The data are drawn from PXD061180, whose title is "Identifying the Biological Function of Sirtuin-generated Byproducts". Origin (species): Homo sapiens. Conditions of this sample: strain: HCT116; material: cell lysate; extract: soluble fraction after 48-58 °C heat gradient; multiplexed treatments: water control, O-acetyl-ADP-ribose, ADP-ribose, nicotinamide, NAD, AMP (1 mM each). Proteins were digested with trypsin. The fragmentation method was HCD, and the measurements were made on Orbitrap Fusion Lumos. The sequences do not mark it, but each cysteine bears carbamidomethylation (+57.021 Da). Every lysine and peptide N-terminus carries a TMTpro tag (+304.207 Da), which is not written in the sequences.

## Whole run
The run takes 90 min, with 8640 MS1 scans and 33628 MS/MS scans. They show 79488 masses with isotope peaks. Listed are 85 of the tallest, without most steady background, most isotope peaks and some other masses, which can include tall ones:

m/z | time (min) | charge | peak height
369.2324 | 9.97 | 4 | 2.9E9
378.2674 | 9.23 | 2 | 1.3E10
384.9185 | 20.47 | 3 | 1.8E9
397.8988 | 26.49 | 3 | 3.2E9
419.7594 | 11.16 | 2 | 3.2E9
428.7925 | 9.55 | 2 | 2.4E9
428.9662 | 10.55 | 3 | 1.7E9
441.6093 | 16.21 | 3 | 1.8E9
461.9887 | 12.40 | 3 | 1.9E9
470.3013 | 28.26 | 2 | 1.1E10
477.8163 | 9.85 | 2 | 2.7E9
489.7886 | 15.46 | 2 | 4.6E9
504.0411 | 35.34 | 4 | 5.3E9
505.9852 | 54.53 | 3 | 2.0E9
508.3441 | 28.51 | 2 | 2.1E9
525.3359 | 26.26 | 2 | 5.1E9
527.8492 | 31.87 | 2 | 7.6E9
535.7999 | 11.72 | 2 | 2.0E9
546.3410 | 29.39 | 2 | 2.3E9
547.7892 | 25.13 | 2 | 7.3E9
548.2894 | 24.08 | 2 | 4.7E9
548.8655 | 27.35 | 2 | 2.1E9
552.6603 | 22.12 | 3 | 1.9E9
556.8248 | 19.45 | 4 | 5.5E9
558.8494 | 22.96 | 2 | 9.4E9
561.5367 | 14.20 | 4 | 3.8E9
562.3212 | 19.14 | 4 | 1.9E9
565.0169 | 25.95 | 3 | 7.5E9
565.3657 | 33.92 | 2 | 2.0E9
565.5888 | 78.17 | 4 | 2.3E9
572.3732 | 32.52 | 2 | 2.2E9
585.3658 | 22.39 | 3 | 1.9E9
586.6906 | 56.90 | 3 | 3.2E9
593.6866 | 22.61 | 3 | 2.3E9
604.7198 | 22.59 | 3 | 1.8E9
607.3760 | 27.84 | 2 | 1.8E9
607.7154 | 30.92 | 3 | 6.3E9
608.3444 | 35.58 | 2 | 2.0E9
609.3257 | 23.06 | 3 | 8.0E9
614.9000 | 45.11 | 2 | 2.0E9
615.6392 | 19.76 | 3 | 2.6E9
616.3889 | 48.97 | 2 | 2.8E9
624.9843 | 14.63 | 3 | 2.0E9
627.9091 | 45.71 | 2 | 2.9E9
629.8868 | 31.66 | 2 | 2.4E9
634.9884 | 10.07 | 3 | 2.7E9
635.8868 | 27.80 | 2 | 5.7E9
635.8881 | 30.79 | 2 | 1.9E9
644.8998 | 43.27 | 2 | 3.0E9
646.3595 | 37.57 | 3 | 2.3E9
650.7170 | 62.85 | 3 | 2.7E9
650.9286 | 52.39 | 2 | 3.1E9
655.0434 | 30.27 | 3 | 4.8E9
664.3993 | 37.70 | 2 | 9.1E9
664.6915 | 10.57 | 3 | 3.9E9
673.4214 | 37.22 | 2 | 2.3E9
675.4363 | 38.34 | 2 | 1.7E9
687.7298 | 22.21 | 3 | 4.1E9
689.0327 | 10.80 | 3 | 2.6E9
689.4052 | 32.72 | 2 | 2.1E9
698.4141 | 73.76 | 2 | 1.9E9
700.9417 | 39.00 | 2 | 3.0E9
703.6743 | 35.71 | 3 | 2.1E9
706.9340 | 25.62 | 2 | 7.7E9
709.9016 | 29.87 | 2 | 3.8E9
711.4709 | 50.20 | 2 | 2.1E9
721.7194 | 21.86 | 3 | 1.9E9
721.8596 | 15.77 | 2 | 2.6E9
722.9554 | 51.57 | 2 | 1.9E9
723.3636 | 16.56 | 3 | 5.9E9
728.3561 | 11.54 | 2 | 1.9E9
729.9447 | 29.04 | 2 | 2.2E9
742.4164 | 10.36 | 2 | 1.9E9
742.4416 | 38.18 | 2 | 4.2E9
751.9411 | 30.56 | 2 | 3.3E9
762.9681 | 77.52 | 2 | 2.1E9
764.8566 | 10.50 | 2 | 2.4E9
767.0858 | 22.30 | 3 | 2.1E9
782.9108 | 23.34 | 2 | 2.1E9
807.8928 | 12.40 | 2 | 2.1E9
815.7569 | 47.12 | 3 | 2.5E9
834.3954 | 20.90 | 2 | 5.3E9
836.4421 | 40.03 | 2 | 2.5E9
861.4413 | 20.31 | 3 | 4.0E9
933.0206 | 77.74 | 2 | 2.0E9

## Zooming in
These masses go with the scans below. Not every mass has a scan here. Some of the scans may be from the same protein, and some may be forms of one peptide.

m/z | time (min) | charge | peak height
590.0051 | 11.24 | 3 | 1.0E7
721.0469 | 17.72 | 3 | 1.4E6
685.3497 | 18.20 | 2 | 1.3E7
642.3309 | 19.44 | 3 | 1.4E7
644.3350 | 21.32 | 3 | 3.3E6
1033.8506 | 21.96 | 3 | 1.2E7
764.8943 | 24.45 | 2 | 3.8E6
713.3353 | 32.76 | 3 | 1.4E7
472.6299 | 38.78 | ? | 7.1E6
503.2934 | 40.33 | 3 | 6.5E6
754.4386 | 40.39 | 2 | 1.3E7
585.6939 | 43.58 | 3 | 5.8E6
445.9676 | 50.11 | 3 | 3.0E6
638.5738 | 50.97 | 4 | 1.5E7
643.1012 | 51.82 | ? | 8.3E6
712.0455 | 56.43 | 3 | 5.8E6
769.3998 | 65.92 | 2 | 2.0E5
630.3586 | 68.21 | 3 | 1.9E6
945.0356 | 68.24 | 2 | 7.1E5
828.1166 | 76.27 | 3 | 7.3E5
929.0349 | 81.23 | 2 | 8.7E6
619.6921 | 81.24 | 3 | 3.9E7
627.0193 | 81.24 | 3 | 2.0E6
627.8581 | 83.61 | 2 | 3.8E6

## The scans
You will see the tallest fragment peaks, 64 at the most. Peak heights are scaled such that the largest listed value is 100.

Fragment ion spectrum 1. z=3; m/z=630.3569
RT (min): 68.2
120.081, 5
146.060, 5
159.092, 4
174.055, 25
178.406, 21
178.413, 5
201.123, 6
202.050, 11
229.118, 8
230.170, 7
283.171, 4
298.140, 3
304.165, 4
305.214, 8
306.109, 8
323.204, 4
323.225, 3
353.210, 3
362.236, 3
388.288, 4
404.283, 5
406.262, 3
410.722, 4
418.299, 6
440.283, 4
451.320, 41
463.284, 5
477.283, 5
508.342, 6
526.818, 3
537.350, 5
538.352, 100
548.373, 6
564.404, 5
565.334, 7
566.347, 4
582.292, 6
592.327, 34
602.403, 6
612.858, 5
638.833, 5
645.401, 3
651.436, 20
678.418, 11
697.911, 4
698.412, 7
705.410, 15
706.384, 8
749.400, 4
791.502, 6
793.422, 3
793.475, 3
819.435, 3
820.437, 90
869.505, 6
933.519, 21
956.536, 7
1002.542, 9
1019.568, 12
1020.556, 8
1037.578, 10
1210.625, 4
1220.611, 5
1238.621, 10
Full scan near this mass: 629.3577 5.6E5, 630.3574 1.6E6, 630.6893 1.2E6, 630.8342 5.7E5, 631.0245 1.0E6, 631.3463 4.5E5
Labelled peaks: {"immonium W": 159.092, "internal-LS": 201.123, "internal-LD": 229.118, "intact tag": 305.214, "internal-SW[+31.9898]": 306.109, "b1": 362.236, "y1": 451.320, "b2": 463.284, "y2": 538.352, "b3": 592.327, "y3": 651.436, "b4": 705.410, "b5": 820.437, "y4": 869.505, "b6": 933.519, "y5": 956.536, "b7-18": 1002.542, "b7": 1020.556, "a8": 1210.625, "b8-18": 1220.611, "b8": 1238.621}
ID: GTELDLSW[+31.9898]ISK
Match probability: 0.90
Source protein: Deoxyribose-phosphate aldolase (DERA, Q9Y315)

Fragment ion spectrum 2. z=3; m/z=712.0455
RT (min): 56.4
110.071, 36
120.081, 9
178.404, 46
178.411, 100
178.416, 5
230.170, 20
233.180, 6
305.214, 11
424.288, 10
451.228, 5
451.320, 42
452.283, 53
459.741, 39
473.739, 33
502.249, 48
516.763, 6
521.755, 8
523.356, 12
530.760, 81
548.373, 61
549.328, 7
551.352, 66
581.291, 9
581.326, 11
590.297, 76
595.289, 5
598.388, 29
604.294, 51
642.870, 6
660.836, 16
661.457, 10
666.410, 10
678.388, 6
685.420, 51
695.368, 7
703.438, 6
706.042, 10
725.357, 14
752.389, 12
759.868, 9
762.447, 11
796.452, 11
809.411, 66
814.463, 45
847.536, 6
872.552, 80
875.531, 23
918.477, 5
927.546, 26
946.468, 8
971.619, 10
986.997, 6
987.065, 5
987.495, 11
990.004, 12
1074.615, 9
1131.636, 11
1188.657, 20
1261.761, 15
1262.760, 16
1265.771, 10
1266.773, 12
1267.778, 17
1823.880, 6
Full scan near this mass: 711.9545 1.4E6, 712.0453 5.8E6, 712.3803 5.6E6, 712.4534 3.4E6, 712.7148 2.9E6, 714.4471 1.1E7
Labelled peaks: {"immonium H": 110.071, "immonium F": 120.081, "intact tag": 305.214, "a1": 424.288, "y1": 451.320, "b1": 452.283, "b6^2+": 473.739, "b7^2+": 502.249, "b8-18^2+": 521.755, "b8^2+": 530.760, "b2": 581.326, "b9-18^2+": 595.289, "y2": 598.388, "b9^2+": 604.294, "b10^2+": 660.836, "y3": 685.420, "b3": 695.368, "parent-18^3+": 706.042, "b11^2+": 725.357, "b4": 752.389, "b12-18^2+": 759.868, "y4-18": 796.452, "b5": 809.411, "y4": 814.463, "a6": 918.477, "y5": 927.546, "b6": 946.468, "y6": 1074.615, "y7": 1131.636, "y8": 1188.657}
ID: FENGGHGGFLESFK
Match probability: 0.99
Source protein: Rap1 GTPase-activating protein 2 (RAP1GAP2, Q684P5)

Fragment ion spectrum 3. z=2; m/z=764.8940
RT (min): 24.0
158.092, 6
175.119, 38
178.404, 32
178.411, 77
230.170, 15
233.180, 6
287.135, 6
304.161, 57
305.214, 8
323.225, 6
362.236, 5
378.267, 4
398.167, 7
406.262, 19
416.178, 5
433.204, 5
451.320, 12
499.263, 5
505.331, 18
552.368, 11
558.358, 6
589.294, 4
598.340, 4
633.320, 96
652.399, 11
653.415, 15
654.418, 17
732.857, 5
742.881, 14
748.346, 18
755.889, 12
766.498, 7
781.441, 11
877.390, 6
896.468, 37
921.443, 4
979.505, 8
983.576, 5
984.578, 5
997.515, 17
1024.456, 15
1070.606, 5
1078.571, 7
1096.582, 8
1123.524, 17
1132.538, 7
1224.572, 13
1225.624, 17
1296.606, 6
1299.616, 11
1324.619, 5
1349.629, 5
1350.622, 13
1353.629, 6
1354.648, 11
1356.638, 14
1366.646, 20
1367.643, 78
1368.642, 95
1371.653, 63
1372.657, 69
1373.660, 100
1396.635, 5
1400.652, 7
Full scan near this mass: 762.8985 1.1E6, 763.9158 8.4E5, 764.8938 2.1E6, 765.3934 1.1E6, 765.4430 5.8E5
Labelled peaks: {"y1-17": 158.092, "y1": 175.119, "y2-17": 287.135, "y2": 304.161, "intact tag": 305.214, "a1": 378.267, "b1": 406.262, "y3-17": 416.178, "y3": 433.204, "b2": 505.331, "y5": 633.320, "b3": 652.399, "y6": 748.346, "parent-18^2+": 755.889, "b4": 781.441, "y7": 877.390, "b5": 896.468, "b6-18": 979.505, "b6": 997.515, "y8": 1024.456, "b7-18": 1078.571, "b7": 1096.582, "y9": 1123.524, "b8": 1225.624}
ID: TVFEDTVEER
Match probability: 0.99
Source protein: Isoform 2 of Histone-binding protein RBBP7 (RBBP7, Q16576-2)

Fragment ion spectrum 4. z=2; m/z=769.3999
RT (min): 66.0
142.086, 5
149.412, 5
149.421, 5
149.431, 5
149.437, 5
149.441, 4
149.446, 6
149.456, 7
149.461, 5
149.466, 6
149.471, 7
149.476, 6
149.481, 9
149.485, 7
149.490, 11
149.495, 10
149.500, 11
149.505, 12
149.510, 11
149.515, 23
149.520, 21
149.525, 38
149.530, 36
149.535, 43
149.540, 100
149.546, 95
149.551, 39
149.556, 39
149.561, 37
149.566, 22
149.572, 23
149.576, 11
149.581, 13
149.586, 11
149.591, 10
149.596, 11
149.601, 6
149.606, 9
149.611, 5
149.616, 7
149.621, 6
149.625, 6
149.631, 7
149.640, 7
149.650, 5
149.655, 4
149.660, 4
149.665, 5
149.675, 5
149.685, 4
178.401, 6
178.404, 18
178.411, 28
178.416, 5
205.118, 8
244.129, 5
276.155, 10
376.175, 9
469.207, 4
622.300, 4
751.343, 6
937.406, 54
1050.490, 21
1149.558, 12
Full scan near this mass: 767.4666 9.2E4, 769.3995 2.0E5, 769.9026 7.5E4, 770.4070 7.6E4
Labelled peaks: none made
ID: not identified

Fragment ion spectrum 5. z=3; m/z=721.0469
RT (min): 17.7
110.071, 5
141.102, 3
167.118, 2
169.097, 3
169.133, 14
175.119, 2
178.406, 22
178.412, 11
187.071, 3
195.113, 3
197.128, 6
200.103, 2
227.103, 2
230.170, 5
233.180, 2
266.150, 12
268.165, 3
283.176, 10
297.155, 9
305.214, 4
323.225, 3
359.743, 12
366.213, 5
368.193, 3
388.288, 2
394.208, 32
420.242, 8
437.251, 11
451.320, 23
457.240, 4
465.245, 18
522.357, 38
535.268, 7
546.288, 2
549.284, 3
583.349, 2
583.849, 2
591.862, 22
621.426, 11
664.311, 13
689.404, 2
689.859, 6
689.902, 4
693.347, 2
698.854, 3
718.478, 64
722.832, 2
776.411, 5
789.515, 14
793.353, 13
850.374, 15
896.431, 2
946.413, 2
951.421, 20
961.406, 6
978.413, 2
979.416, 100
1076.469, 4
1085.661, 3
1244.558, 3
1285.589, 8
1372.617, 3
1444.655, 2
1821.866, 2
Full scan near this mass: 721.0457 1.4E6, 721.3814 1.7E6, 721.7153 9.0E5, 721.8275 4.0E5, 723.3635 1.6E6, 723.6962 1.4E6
Labelled peaks: {"internal-PA-28": 141.102, "internal-PP-28": 167.118, "internal-PA": 169.097, "internal-PV-28": 169.133, "internal-EG": 187.071, "internal-PP": 195.113, "internal-PV": 197.128, "internal-AQ": 200.103, "internal-EP": 227.103, "internal-PPA": 266.150, "internal-APV": 268.165, "internal-PAQ": 297.155, "intact tag": 305.214, "y4^2+": 359.743, "internal-PAQA": 368.193, "internal-PPAQ": 394.208, "b1": 420.242, "y1": 451.320, "internal-PPAQA": 465.245, "y2": 522.357, "b2": 549.284, "y9-17^2+": 583.349, "y9-17^2+ iso1": 583.849, "y9^2+": 591.862, "y3": 621.426, "b3": 664.311, "y4": 718.478, "y5": 789.515, "b4": 793.353, "b5": 850.374, "a6": 951.421, "b6-18": 961.406, "b6": 979.416, "b7": 1076.469, "y8": 1085.661, "b9": 1244.558, "b10": 1372.617}
ID: DEDEGEPPAQAPVAK
Match probability: 0.99
Source protein: Isoform 2 of Coiled-coil and C2 domain-containing protein 1B (CC2D1B, Q5T0F9-2)

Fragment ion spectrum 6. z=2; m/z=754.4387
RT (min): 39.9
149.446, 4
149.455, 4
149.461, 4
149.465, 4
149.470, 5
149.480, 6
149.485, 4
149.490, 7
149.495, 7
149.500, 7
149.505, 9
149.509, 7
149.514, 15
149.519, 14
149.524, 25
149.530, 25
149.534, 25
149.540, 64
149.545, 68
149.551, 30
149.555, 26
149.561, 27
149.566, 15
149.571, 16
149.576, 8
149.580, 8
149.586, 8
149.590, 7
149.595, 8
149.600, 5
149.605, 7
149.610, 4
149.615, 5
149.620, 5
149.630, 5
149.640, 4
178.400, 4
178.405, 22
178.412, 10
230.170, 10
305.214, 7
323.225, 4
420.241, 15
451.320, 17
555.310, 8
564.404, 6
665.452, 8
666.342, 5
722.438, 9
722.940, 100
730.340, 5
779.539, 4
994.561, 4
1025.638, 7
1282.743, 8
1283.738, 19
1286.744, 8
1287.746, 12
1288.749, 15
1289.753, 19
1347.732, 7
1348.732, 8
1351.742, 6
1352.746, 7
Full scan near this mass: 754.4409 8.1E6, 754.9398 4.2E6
Labelled peaks: {"intact tag": 305.214, "b1": 420.241, "y1": 451.320, "a2": 555.310, "y2": 564.404, "y3": 665.452, "b3-64": 666.342, "parent-64^2+": 722.438, "b3": 730.340}
ID: DYM[+15.9949]ITLK
Match probability: 0.90
Source protein: Kit ligand (KITLG, P21583)

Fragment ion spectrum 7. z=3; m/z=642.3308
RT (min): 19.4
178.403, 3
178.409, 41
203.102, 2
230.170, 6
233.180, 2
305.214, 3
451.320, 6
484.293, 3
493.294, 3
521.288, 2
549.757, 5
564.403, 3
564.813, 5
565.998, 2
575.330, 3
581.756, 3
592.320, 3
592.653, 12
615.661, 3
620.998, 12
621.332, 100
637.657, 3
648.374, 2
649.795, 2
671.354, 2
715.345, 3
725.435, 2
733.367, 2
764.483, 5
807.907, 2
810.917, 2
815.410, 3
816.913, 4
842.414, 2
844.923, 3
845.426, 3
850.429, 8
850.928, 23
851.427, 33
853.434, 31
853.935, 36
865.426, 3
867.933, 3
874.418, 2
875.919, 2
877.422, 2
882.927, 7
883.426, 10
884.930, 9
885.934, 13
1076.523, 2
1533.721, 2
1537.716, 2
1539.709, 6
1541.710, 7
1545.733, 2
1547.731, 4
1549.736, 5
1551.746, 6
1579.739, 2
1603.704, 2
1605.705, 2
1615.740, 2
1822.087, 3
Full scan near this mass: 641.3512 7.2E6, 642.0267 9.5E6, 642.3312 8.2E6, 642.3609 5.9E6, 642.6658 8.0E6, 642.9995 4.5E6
Labelled peaks: {"intact tag": 305.214, "y1": 451.320, "a2": 493.294, "b2": 521.288, "y2": 564.403, "y7^2+": 564.813, "parent-64^3+": 620.998, "b4-64": 733.367, "y4": 764.483}
ID: SEM[+15.9949]EVQDAELK with a sodium ion in place of a proton (+21.982 Da) (unlocalised)
Match probability: 0.40
Other possibilities: none of these - 0.60
Source protein: Proliferation-associated protein 2G4 (PA2G4, Q9UQ80), if the peptide is right

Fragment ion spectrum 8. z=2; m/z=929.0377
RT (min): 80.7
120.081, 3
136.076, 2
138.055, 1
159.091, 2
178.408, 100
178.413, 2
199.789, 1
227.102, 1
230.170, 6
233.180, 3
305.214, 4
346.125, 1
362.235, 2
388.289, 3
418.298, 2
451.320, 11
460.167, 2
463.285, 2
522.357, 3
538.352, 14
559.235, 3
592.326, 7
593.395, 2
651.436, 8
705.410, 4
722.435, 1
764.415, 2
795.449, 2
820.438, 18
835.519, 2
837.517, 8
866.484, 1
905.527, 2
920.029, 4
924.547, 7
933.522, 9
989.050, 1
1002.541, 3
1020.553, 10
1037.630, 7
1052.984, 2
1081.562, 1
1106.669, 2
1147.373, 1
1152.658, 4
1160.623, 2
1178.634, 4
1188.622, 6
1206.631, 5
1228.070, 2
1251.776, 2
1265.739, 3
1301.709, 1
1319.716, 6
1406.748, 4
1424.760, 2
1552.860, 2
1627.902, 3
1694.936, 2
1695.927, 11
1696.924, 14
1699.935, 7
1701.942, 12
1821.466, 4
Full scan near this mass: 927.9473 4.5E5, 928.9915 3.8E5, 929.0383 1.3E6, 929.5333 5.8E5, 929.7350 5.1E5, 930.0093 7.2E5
Compared with scan 1, the neutral mass is about 31.99 Da lighter. Shared peaks include scan 1's b3, b4, b5, b6, b7, y1, y2 and y3. Moved by the same mass: that scan's b8 to 1206.631, y4 to 837.517, y5 to 924.547.
Labelled peaks: {"immonium W": 159.091, "intact tag": 305.214, "b1": 362.235, "y1": 451.320, "b2": 463.285, "y2": 538.352, "b3": 592.326, "y3": 651.436, "b4": 705.410, "b5": 820.438, "y4": 837.517, "a6": 905.527, "parent-18^2+": 920.029, "y5": 924.547, "b6": 933.522, "b7-18": 1002.541, "b7": 1020.553, "y6": 1037.630, "y7": 1152.658, "a8": 1178.634, "b8-18": 1188.622, "b8": 1206.631, "y8": 1265.739, "b9-18": 1301.709, "b9": 1319.716, "b10": 1406.748}
ID: GTELDLSWISK
Match probability: 0.99
Source protein: Deoxyribose-phosphate aldolase (DERA, Q9Y315)

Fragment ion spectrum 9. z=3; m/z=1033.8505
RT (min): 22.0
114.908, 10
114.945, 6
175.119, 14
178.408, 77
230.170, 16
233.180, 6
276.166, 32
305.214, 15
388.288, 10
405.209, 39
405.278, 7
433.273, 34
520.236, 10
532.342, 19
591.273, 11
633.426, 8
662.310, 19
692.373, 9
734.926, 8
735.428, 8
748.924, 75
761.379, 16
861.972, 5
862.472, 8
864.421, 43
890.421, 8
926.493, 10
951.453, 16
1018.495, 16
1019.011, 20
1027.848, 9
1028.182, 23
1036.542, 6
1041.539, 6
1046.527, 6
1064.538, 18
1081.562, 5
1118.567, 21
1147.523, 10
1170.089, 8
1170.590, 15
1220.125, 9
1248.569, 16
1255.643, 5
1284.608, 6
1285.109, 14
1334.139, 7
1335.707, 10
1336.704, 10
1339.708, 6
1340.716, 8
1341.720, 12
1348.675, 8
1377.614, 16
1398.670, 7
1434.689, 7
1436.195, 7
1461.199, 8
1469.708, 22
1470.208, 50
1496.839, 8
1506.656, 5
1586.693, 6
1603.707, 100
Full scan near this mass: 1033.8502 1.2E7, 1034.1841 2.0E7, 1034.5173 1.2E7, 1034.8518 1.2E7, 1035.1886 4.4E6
Labelled peaks: {"y1": 175.119, "y2": 276.166, "intact tag": 305.214, "y3": 405.209, "a1": 405.278, "b1": 433.273, "y4": 520.236, "b2": 532.342, "y5": 591.273, "internal-SIK": 633.426, "y6": 662.310, "b3": 692.373, "b8^2+": 748.924, "y7": 761.379, "b10^2+": 861.972, "b10^2+ iso1": 862.472, "b5": 864.421, "y8": 890.421, "b11^2+": 926.493, "b6": 951.453, "parent-18^3+": 1027.848, "parent-17^3+": 1028.182, "a7": 1036.542, "b13^2+": 1041.539, "b7-18": 1046.527, "b7": 1064.538, "y17^2+": 1118.567, "y10": 1147.523, "b15^2+": 1170.089, "b15^2+ iso1": 1170.590, "y11": 1248.569, "y20^2+": 1284.608, "y20^2+ iso1": 1285.109, "y21^2+": 1334.139, "y12": 1377.614, "b8": 1496.839, "y13": 1506.656, "y14-17": 1586.693, "y14": 1603.707}
ID: QVCGDSIKPEETEQEVAADETR
Match probability: 0.99
Source protein: Target of EGR1 protein 1 (TOE1, Q96GM8)

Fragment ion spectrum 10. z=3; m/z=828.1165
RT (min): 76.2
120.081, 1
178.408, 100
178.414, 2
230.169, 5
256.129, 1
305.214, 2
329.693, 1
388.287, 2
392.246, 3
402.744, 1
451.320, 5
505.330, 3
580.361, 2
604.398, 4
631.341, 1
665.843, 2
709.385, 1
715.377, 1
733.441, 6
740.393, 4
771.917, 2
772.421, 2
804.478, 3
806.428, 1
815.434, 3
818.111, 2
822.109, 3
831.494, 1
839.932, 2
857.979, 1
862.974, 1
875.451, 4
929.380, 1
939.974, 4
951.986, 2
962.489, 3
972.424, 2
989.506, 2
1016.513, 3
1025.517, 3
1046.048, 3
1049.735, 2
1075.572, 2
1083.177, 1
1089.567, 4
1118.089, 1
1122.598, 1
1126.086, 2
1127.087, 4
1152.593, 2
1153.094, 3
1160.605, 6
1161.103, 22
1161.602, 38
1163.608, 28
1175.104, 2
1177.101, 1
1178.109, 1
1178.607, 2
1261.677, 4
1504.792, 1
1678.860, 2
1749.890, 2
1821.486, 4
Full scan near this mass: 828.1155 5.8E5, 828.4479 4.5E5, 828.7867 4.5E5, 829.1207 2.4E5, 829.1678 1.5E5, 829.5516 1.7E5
Labelled peaks: none made
ID: unknown

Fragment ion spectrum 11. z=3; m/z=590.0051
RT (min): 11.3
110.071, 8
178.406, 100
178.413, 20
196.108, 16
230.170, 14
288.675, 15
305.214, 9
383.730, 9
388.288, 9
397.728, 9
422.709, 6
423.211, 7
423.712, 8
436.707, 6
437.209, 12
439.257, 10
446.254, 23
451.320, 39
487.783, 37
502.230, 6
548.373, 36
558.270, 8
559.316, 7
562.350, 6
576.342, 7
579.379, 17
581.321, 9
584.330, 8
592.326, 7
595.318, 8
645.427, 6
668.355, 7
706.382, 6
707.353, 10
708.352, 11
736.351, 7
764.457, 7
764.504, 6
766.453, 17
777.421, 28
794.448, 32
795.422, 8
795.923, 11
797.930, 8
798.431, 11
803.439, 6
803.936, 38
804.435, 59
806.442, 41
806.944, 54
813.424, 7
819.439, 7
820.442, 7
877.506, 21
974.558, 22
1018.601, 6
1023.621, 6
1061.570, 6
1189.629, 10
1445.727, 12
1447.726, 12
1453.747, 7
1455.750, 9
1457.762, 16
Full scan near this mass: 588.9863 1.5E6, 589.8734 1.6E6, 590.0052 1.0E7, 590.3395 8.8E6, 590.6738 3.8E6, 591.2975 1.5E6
Labelled peaks: {"b2^2+": 288.675, "intact tag": 305.214, "b4^2+": 397.728, "y5^2+": 439.257, "b5^2+": 446.254, "y1": 451.320, "y6^2+": 487.783, "b2-17": 559.316, "y2-17": 562.350, "b2": 576.342, "y2": 579.379, "parent-17^3+": 584.330, "b8^2+": 595.318, "b3-17": 706.382, "y4": 764.457, "a4": 766.453, "b4-17": 777.421, "b4": 794.448, "y5": 877.506, "y6": 974.558, "b7": 1061.570, "b8": 1189.629}
ID: RDFAPP[+15.9949]GQQK
Match probability: 0.90
Source protein: Voltage-gated monoatomic cation channel TMEM109 (TMEM109, Q9BVC6)

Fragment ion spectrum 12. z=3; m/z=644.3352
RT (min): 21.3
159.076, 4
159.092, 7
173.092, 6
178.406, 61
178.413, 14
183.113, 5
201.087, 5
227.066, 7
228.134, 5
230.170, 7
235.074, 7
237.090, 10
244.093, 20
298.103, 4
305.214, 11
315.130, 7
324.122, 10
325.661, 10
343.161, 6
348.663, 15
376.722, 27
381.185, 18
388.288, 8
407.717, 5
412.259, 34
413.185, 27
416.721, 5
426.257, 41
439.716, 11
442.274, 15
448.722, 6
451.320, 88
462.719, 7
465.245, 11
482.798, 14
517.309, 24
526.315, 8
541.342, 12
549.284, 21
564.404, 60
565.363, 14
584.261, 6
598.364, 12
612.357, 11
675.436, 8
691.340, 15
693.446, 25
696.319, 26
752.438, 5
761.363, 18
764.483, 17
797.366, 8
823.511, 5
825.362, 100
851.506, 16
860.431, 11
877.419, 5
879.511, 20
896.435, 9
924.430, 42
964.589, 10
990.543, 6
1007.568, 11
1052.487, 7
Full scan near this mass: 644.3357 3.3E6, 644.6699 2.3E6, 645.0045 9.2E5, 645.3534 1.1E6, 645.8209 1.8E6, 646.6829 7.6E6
Labelled peaks: {"internal-AE-28": 173.092, "internal-AE": 201.087, "internal-VQ": 228.134, "internal-QD": 244.093, "intact tag": 305.214, "internal-QDA": 315.130, "internal-VQD": 343.161, "y1": 451.320, "b2": 549.284, "y2": 564.404, "y3-18": 675.436, "y3": 693.446, "b3": 696.319, "b4-64": 761.363, "y4": 764.483, "a4": 797.366, "b4": 825.362, "b5-64": 860.431, "y5": 879.511, "a5": 896.435, "b5": 924.430, "y6-17": 990.543, "y6": 1007.568, "b6": 1052.487}
ID: S[+27.9949]EM[+15.9949]EVQDAELK
Match probability: 0.90
Source protein: Proliferation-associated protein 2G4 (PA2G4, Q9UQ80)

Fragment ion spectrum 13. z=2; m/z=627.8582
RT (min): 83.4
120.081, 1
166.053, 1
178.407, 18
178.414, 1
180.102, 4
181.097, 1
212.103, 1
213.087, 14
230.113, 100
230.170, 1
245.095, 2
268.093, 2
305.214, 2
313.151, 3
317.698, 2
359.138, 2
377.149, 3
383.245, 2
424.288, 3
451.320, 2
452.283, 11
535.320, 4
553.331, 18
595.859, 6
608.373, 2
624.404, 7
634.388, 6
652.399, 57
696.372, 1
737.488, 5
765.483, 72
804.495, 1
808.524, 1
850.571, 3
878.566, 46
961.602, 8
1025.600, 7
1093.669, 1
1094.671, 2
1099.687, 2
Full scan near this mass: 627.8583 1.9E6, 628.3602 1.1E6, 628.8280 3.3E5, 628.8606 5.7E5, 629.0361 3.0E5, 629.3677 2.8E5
Labelled peaks: {"immonium F": 120.081, "y2-18": 212.103, "y2-17": 213.087, "y2": 230.113, "internal-M[+15.9949]P": 245.095, "intact tag": 305.214, "y3-64": 313.151, "y3-18": 359.138, "y3": 377.149, "a1": 424.288, "b1": 452.283, "b2-18": 535.320, "b2": 553.331, "parent-64^2+": 595.859, "a3": 624.404, "b3-18": 634.388, "b3": 652.399, "a4": 737.488, "b4": 765.483, "a5": 850.571, "b5": 878.566, "b6-64": 961.602, "b6": 1025.600}
ID: FTVLLM[+15.9949]PN
Match probability: 0.99
Source protein: Proliferation-associated protein 2G4 (PA2G4, Q9UQ80)

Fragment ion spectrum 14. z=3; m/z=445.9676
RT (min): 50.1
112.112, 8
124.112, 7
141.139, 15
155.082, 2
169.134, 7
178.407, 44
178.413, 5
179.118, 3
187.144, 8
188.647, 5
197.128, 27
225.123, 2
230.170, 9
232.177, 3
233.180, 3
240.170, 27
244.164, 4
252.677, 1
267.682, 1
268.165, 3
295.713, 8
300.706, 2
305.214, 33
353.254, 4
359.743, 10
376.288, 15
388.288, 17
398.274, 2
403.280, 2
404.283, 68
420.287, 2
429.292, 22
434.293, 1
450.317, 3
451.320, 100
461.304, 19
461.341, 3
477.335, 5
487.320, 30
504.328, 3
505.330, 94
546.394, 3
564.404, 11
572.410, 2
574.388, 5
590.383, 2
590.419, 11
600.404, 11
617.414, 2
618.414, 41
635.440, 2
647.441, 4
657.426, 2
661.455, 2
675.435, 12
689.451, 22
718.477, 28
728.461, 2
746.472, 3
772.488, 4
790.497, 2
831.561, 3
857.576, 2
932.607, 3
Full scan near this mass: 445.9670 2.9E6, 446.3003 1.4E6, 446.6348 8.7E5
Labelled peaks: {"internal-PG": 155.082, "internal-LPG": 268.165, "intact tag": 305.214, "y4^2+": 359.743, "a1": 376.288, "b1": 404.283, "y1-17": 434.293, "y1": 451.320, "a2": 477.335, "b2-18": 487.320, "b2": 505.330, "y2-18": 546.394, "y2": 564.404, "a3": 590.419, "b3-18": 600.404, "b3": 618.414, "y4": 718.477, "b5": 772.488, "y5": 831.561, "y6": 932.607}
ID: VTLPGLK
Match probability: 0.90
Source protein: Structural maintenance of chromosomes flexible hinge domain-containing protein 1 (SMCHD1, A6NHR9)

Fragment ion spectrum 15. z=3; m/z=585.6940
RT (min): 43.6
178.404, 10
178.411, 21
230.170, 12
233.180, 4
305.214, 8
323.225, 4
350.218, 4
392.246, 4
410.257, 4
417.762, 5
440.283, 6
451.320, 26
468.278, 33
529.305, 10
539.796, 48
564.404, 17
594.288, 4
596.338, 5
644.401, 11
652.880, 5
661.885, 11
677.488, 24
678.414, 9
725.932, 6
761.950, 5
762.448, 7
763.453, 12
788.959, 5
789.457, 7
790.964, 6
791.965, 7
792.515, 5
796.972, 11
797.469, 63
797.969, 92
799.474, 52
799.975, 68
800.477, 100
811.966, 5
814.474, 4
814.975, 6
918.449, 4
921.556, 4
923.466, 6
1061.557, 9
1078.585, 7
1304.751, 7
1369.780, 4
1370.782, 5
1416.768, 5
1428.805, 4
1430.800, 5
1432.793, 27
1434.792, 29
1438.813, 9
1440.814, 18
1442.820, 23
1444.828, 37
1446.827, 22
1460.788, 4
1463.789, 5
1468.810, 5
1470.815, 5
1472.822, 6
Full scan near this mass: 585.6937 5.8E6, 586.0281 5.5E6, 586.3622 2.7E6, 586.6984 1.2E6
Labelled peaks: {"intact tag": 305.214, "b4^2+": 417.762, "a1": 440.283, "y1": 451.320, "b1": 468.278, "b6^2+": 539.796, "y2": 564.404, "b7^2+": 596.338, "y8^2+": 644.401, "b8^2+": 652.880, "y3": 677.488, "b3": 678.414, "y4": 792.515, "y5": 921.556, "b6-17": 1061.557, "b6": 1078.585, "b8": 1304.751}
ID: YPIREDLLK
Match probability: 0.99
Source protein: Deoxyribose-phosphate aldolase (DERA, Q9Y315)

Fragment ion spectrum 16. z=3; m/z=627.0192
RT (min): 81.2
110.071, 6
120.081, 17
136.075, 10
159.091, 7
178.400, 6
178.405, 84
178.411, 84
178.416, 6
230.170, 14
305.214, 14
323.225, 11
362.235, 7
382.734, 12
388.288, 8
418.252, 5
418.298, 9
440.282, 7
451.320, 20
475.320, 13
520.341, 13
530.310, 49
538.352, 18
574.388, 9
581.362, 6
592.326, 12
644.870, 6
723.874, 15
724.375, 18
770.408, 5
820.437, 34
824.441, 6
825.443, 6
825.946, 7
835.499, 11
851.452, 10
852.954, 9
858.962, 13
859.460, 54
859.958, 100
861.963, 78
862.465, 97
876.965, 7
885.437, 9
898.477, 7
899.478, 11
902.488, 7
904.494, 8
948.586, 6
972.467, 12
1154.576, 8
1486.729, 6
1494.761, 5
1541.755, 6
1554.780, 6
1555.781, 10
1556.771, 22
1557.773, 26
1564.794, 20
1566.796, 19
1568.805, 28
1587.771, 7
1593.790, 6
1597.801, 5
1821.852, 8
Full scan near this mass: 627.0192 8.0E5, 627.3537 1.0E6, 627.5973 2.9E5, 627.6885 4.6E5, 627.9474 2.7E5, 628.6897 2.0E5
Labelled peaks: none made
ID: not identified

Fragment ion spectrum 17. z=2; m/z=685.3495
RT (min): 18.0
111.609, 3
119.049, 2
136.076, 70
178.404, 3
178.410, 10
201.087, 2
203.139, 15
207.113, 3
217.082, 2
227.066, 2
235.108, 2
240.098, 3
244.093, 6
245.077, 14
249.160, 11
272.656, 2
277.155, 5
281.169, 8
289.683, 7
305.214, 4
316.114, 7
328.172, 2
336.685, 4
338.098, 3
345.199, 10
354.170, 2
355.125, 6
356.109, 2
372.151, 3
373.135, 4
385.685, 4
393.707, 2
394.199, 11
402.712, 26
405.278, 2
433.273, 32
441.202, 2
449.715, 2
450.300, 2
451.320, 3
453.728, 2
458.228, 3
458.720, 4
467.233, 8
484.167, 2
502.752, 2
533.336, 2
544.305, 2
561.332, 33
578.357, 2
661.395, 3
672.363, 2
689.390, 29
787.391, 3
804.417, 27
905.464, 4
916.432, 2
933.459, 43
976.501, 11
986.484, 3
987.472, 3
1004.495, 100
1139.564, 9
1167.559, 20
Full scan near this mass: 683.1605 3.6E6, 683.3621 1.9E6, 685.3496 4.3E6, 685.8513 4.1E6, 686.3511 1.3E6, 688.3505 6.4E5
Labelled peaks: {"immonium Y": 136.076, "internal-EA": 201.087, "y2": 203.139, "internal-AY-28": 207.113, "internal-DE-28": 217.082, "internal-DE-18": 227.066, "internal-AY": 235.108, "internal-QD": 244.093, "internal-DE": 245.077, "internal-YL-28": 249.160, "internal-YL": 277.155, "intact tag": 305.214, "internal-DEA": 316.114, "internal-QDE-18": 355.125, "internal-QQD": 372.151, "internal-QDE": 373.135, "a1": 405.278, "b1": 433.273, "a2": 533.336, "b2-17": 544.305, "b2": 561.332, "a3": 661.395, "b3-17": 672.363, "b3": 689.390, "b4-17": 787.391, "b4": 804.417, "a5": 905.464, "b5-17": 916.432, "b5": 933.459, "a6": 976.501, "b6-18": 986.484, "b6-17": 987.472, "b6": 1004.495, "a7": 1139.564, "b7": 1167.559}
ID: QQQDEAYLA
Match probability: 0.99
Source protein: FAS-associated factor 2 (FAF2, Q96CS3)

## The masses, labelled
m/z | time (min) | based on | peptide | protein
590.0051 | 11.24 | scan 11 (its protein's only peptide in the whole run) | RDFAPP[+15.9949]GQQK | TMEM109 (rests on one peptide)
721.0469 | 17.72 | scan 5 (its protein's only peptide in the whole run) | DEDEGEPPAQAPVAK | CC2D1B (rests on one peptide)
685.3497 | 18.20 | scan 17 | QQQDEAYLA | FAF2
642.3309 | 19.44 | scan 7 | SEM[+15.9949]EVQDAELK with a sodium ion in place of a proton (+21.982 Da) (unlocalised) (only a guess) | PA2G4, if the peptide is right
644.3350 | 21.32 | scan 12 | S[+27.9949]EM[+15.9949]EVQDAELK | PA2G4
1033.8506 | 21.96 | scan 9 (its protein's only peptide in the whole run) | QVCGDSIKPEETEQEVAADETR | TOE1 (rests on one peptide)
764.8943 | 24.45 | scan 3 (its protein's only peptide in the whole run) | TVFEDTVEER | RBBP7 (rests on one peptide)
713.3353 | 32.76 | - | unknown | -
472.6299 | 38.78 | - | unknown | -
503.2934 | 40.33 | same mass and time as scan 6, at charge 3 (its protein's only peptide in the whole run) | DYM[+15.9949]ITLK | KITLG (rests on one peptide)
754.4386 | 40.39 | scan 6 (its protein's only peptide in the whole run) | DYM[+15.9949]ITLK | KITLG (rests on one peptide)
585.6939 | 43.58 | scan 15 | YPIREDLLK | DERA
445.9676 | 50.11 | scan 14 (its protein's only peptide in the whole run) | VTLPGLK | SMCHD1 (rests on one peptide)
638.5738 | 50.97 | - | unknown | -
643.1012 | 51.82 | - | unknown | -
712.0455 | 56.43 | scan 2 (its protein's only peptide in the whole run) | FENGGHGGFLESFK | RAP1GAP2 (rests on one peptide)
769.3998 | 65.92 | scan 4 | unknown | -
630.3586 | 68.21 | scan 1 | GTELDLSW[+31.9898]ISK | DERA
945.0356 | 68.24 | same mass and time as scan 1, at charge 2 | GTELDLSW[+31.9898]ISK | DERA
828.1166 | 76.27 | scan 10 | unknown | -
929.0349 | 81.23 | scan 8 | GTELDLSWISK | DERA
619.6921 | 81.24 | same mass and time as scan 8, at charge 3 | GTELDLSWISK | DERA
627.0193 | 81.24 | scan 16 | unknown | -
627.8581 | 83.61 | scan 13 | FTVLLM[+15.9949]PN | PA2G4

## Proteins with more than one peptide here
- Scans 1, 8 and 15: 2 peptides of Deoxyribose-phosphate aldolase (DERA, Q9Y315). These scans cover residues 7-17 and 77-85 of its 318 residues.
- Scans 12 and 13: 2 peptides of Proliferation-associated protein 2G4 (PA2G4, Q9UQ80). These scans cover residues 321-328 and 345-355 of its 394 residues. Scan 7 may belong here too.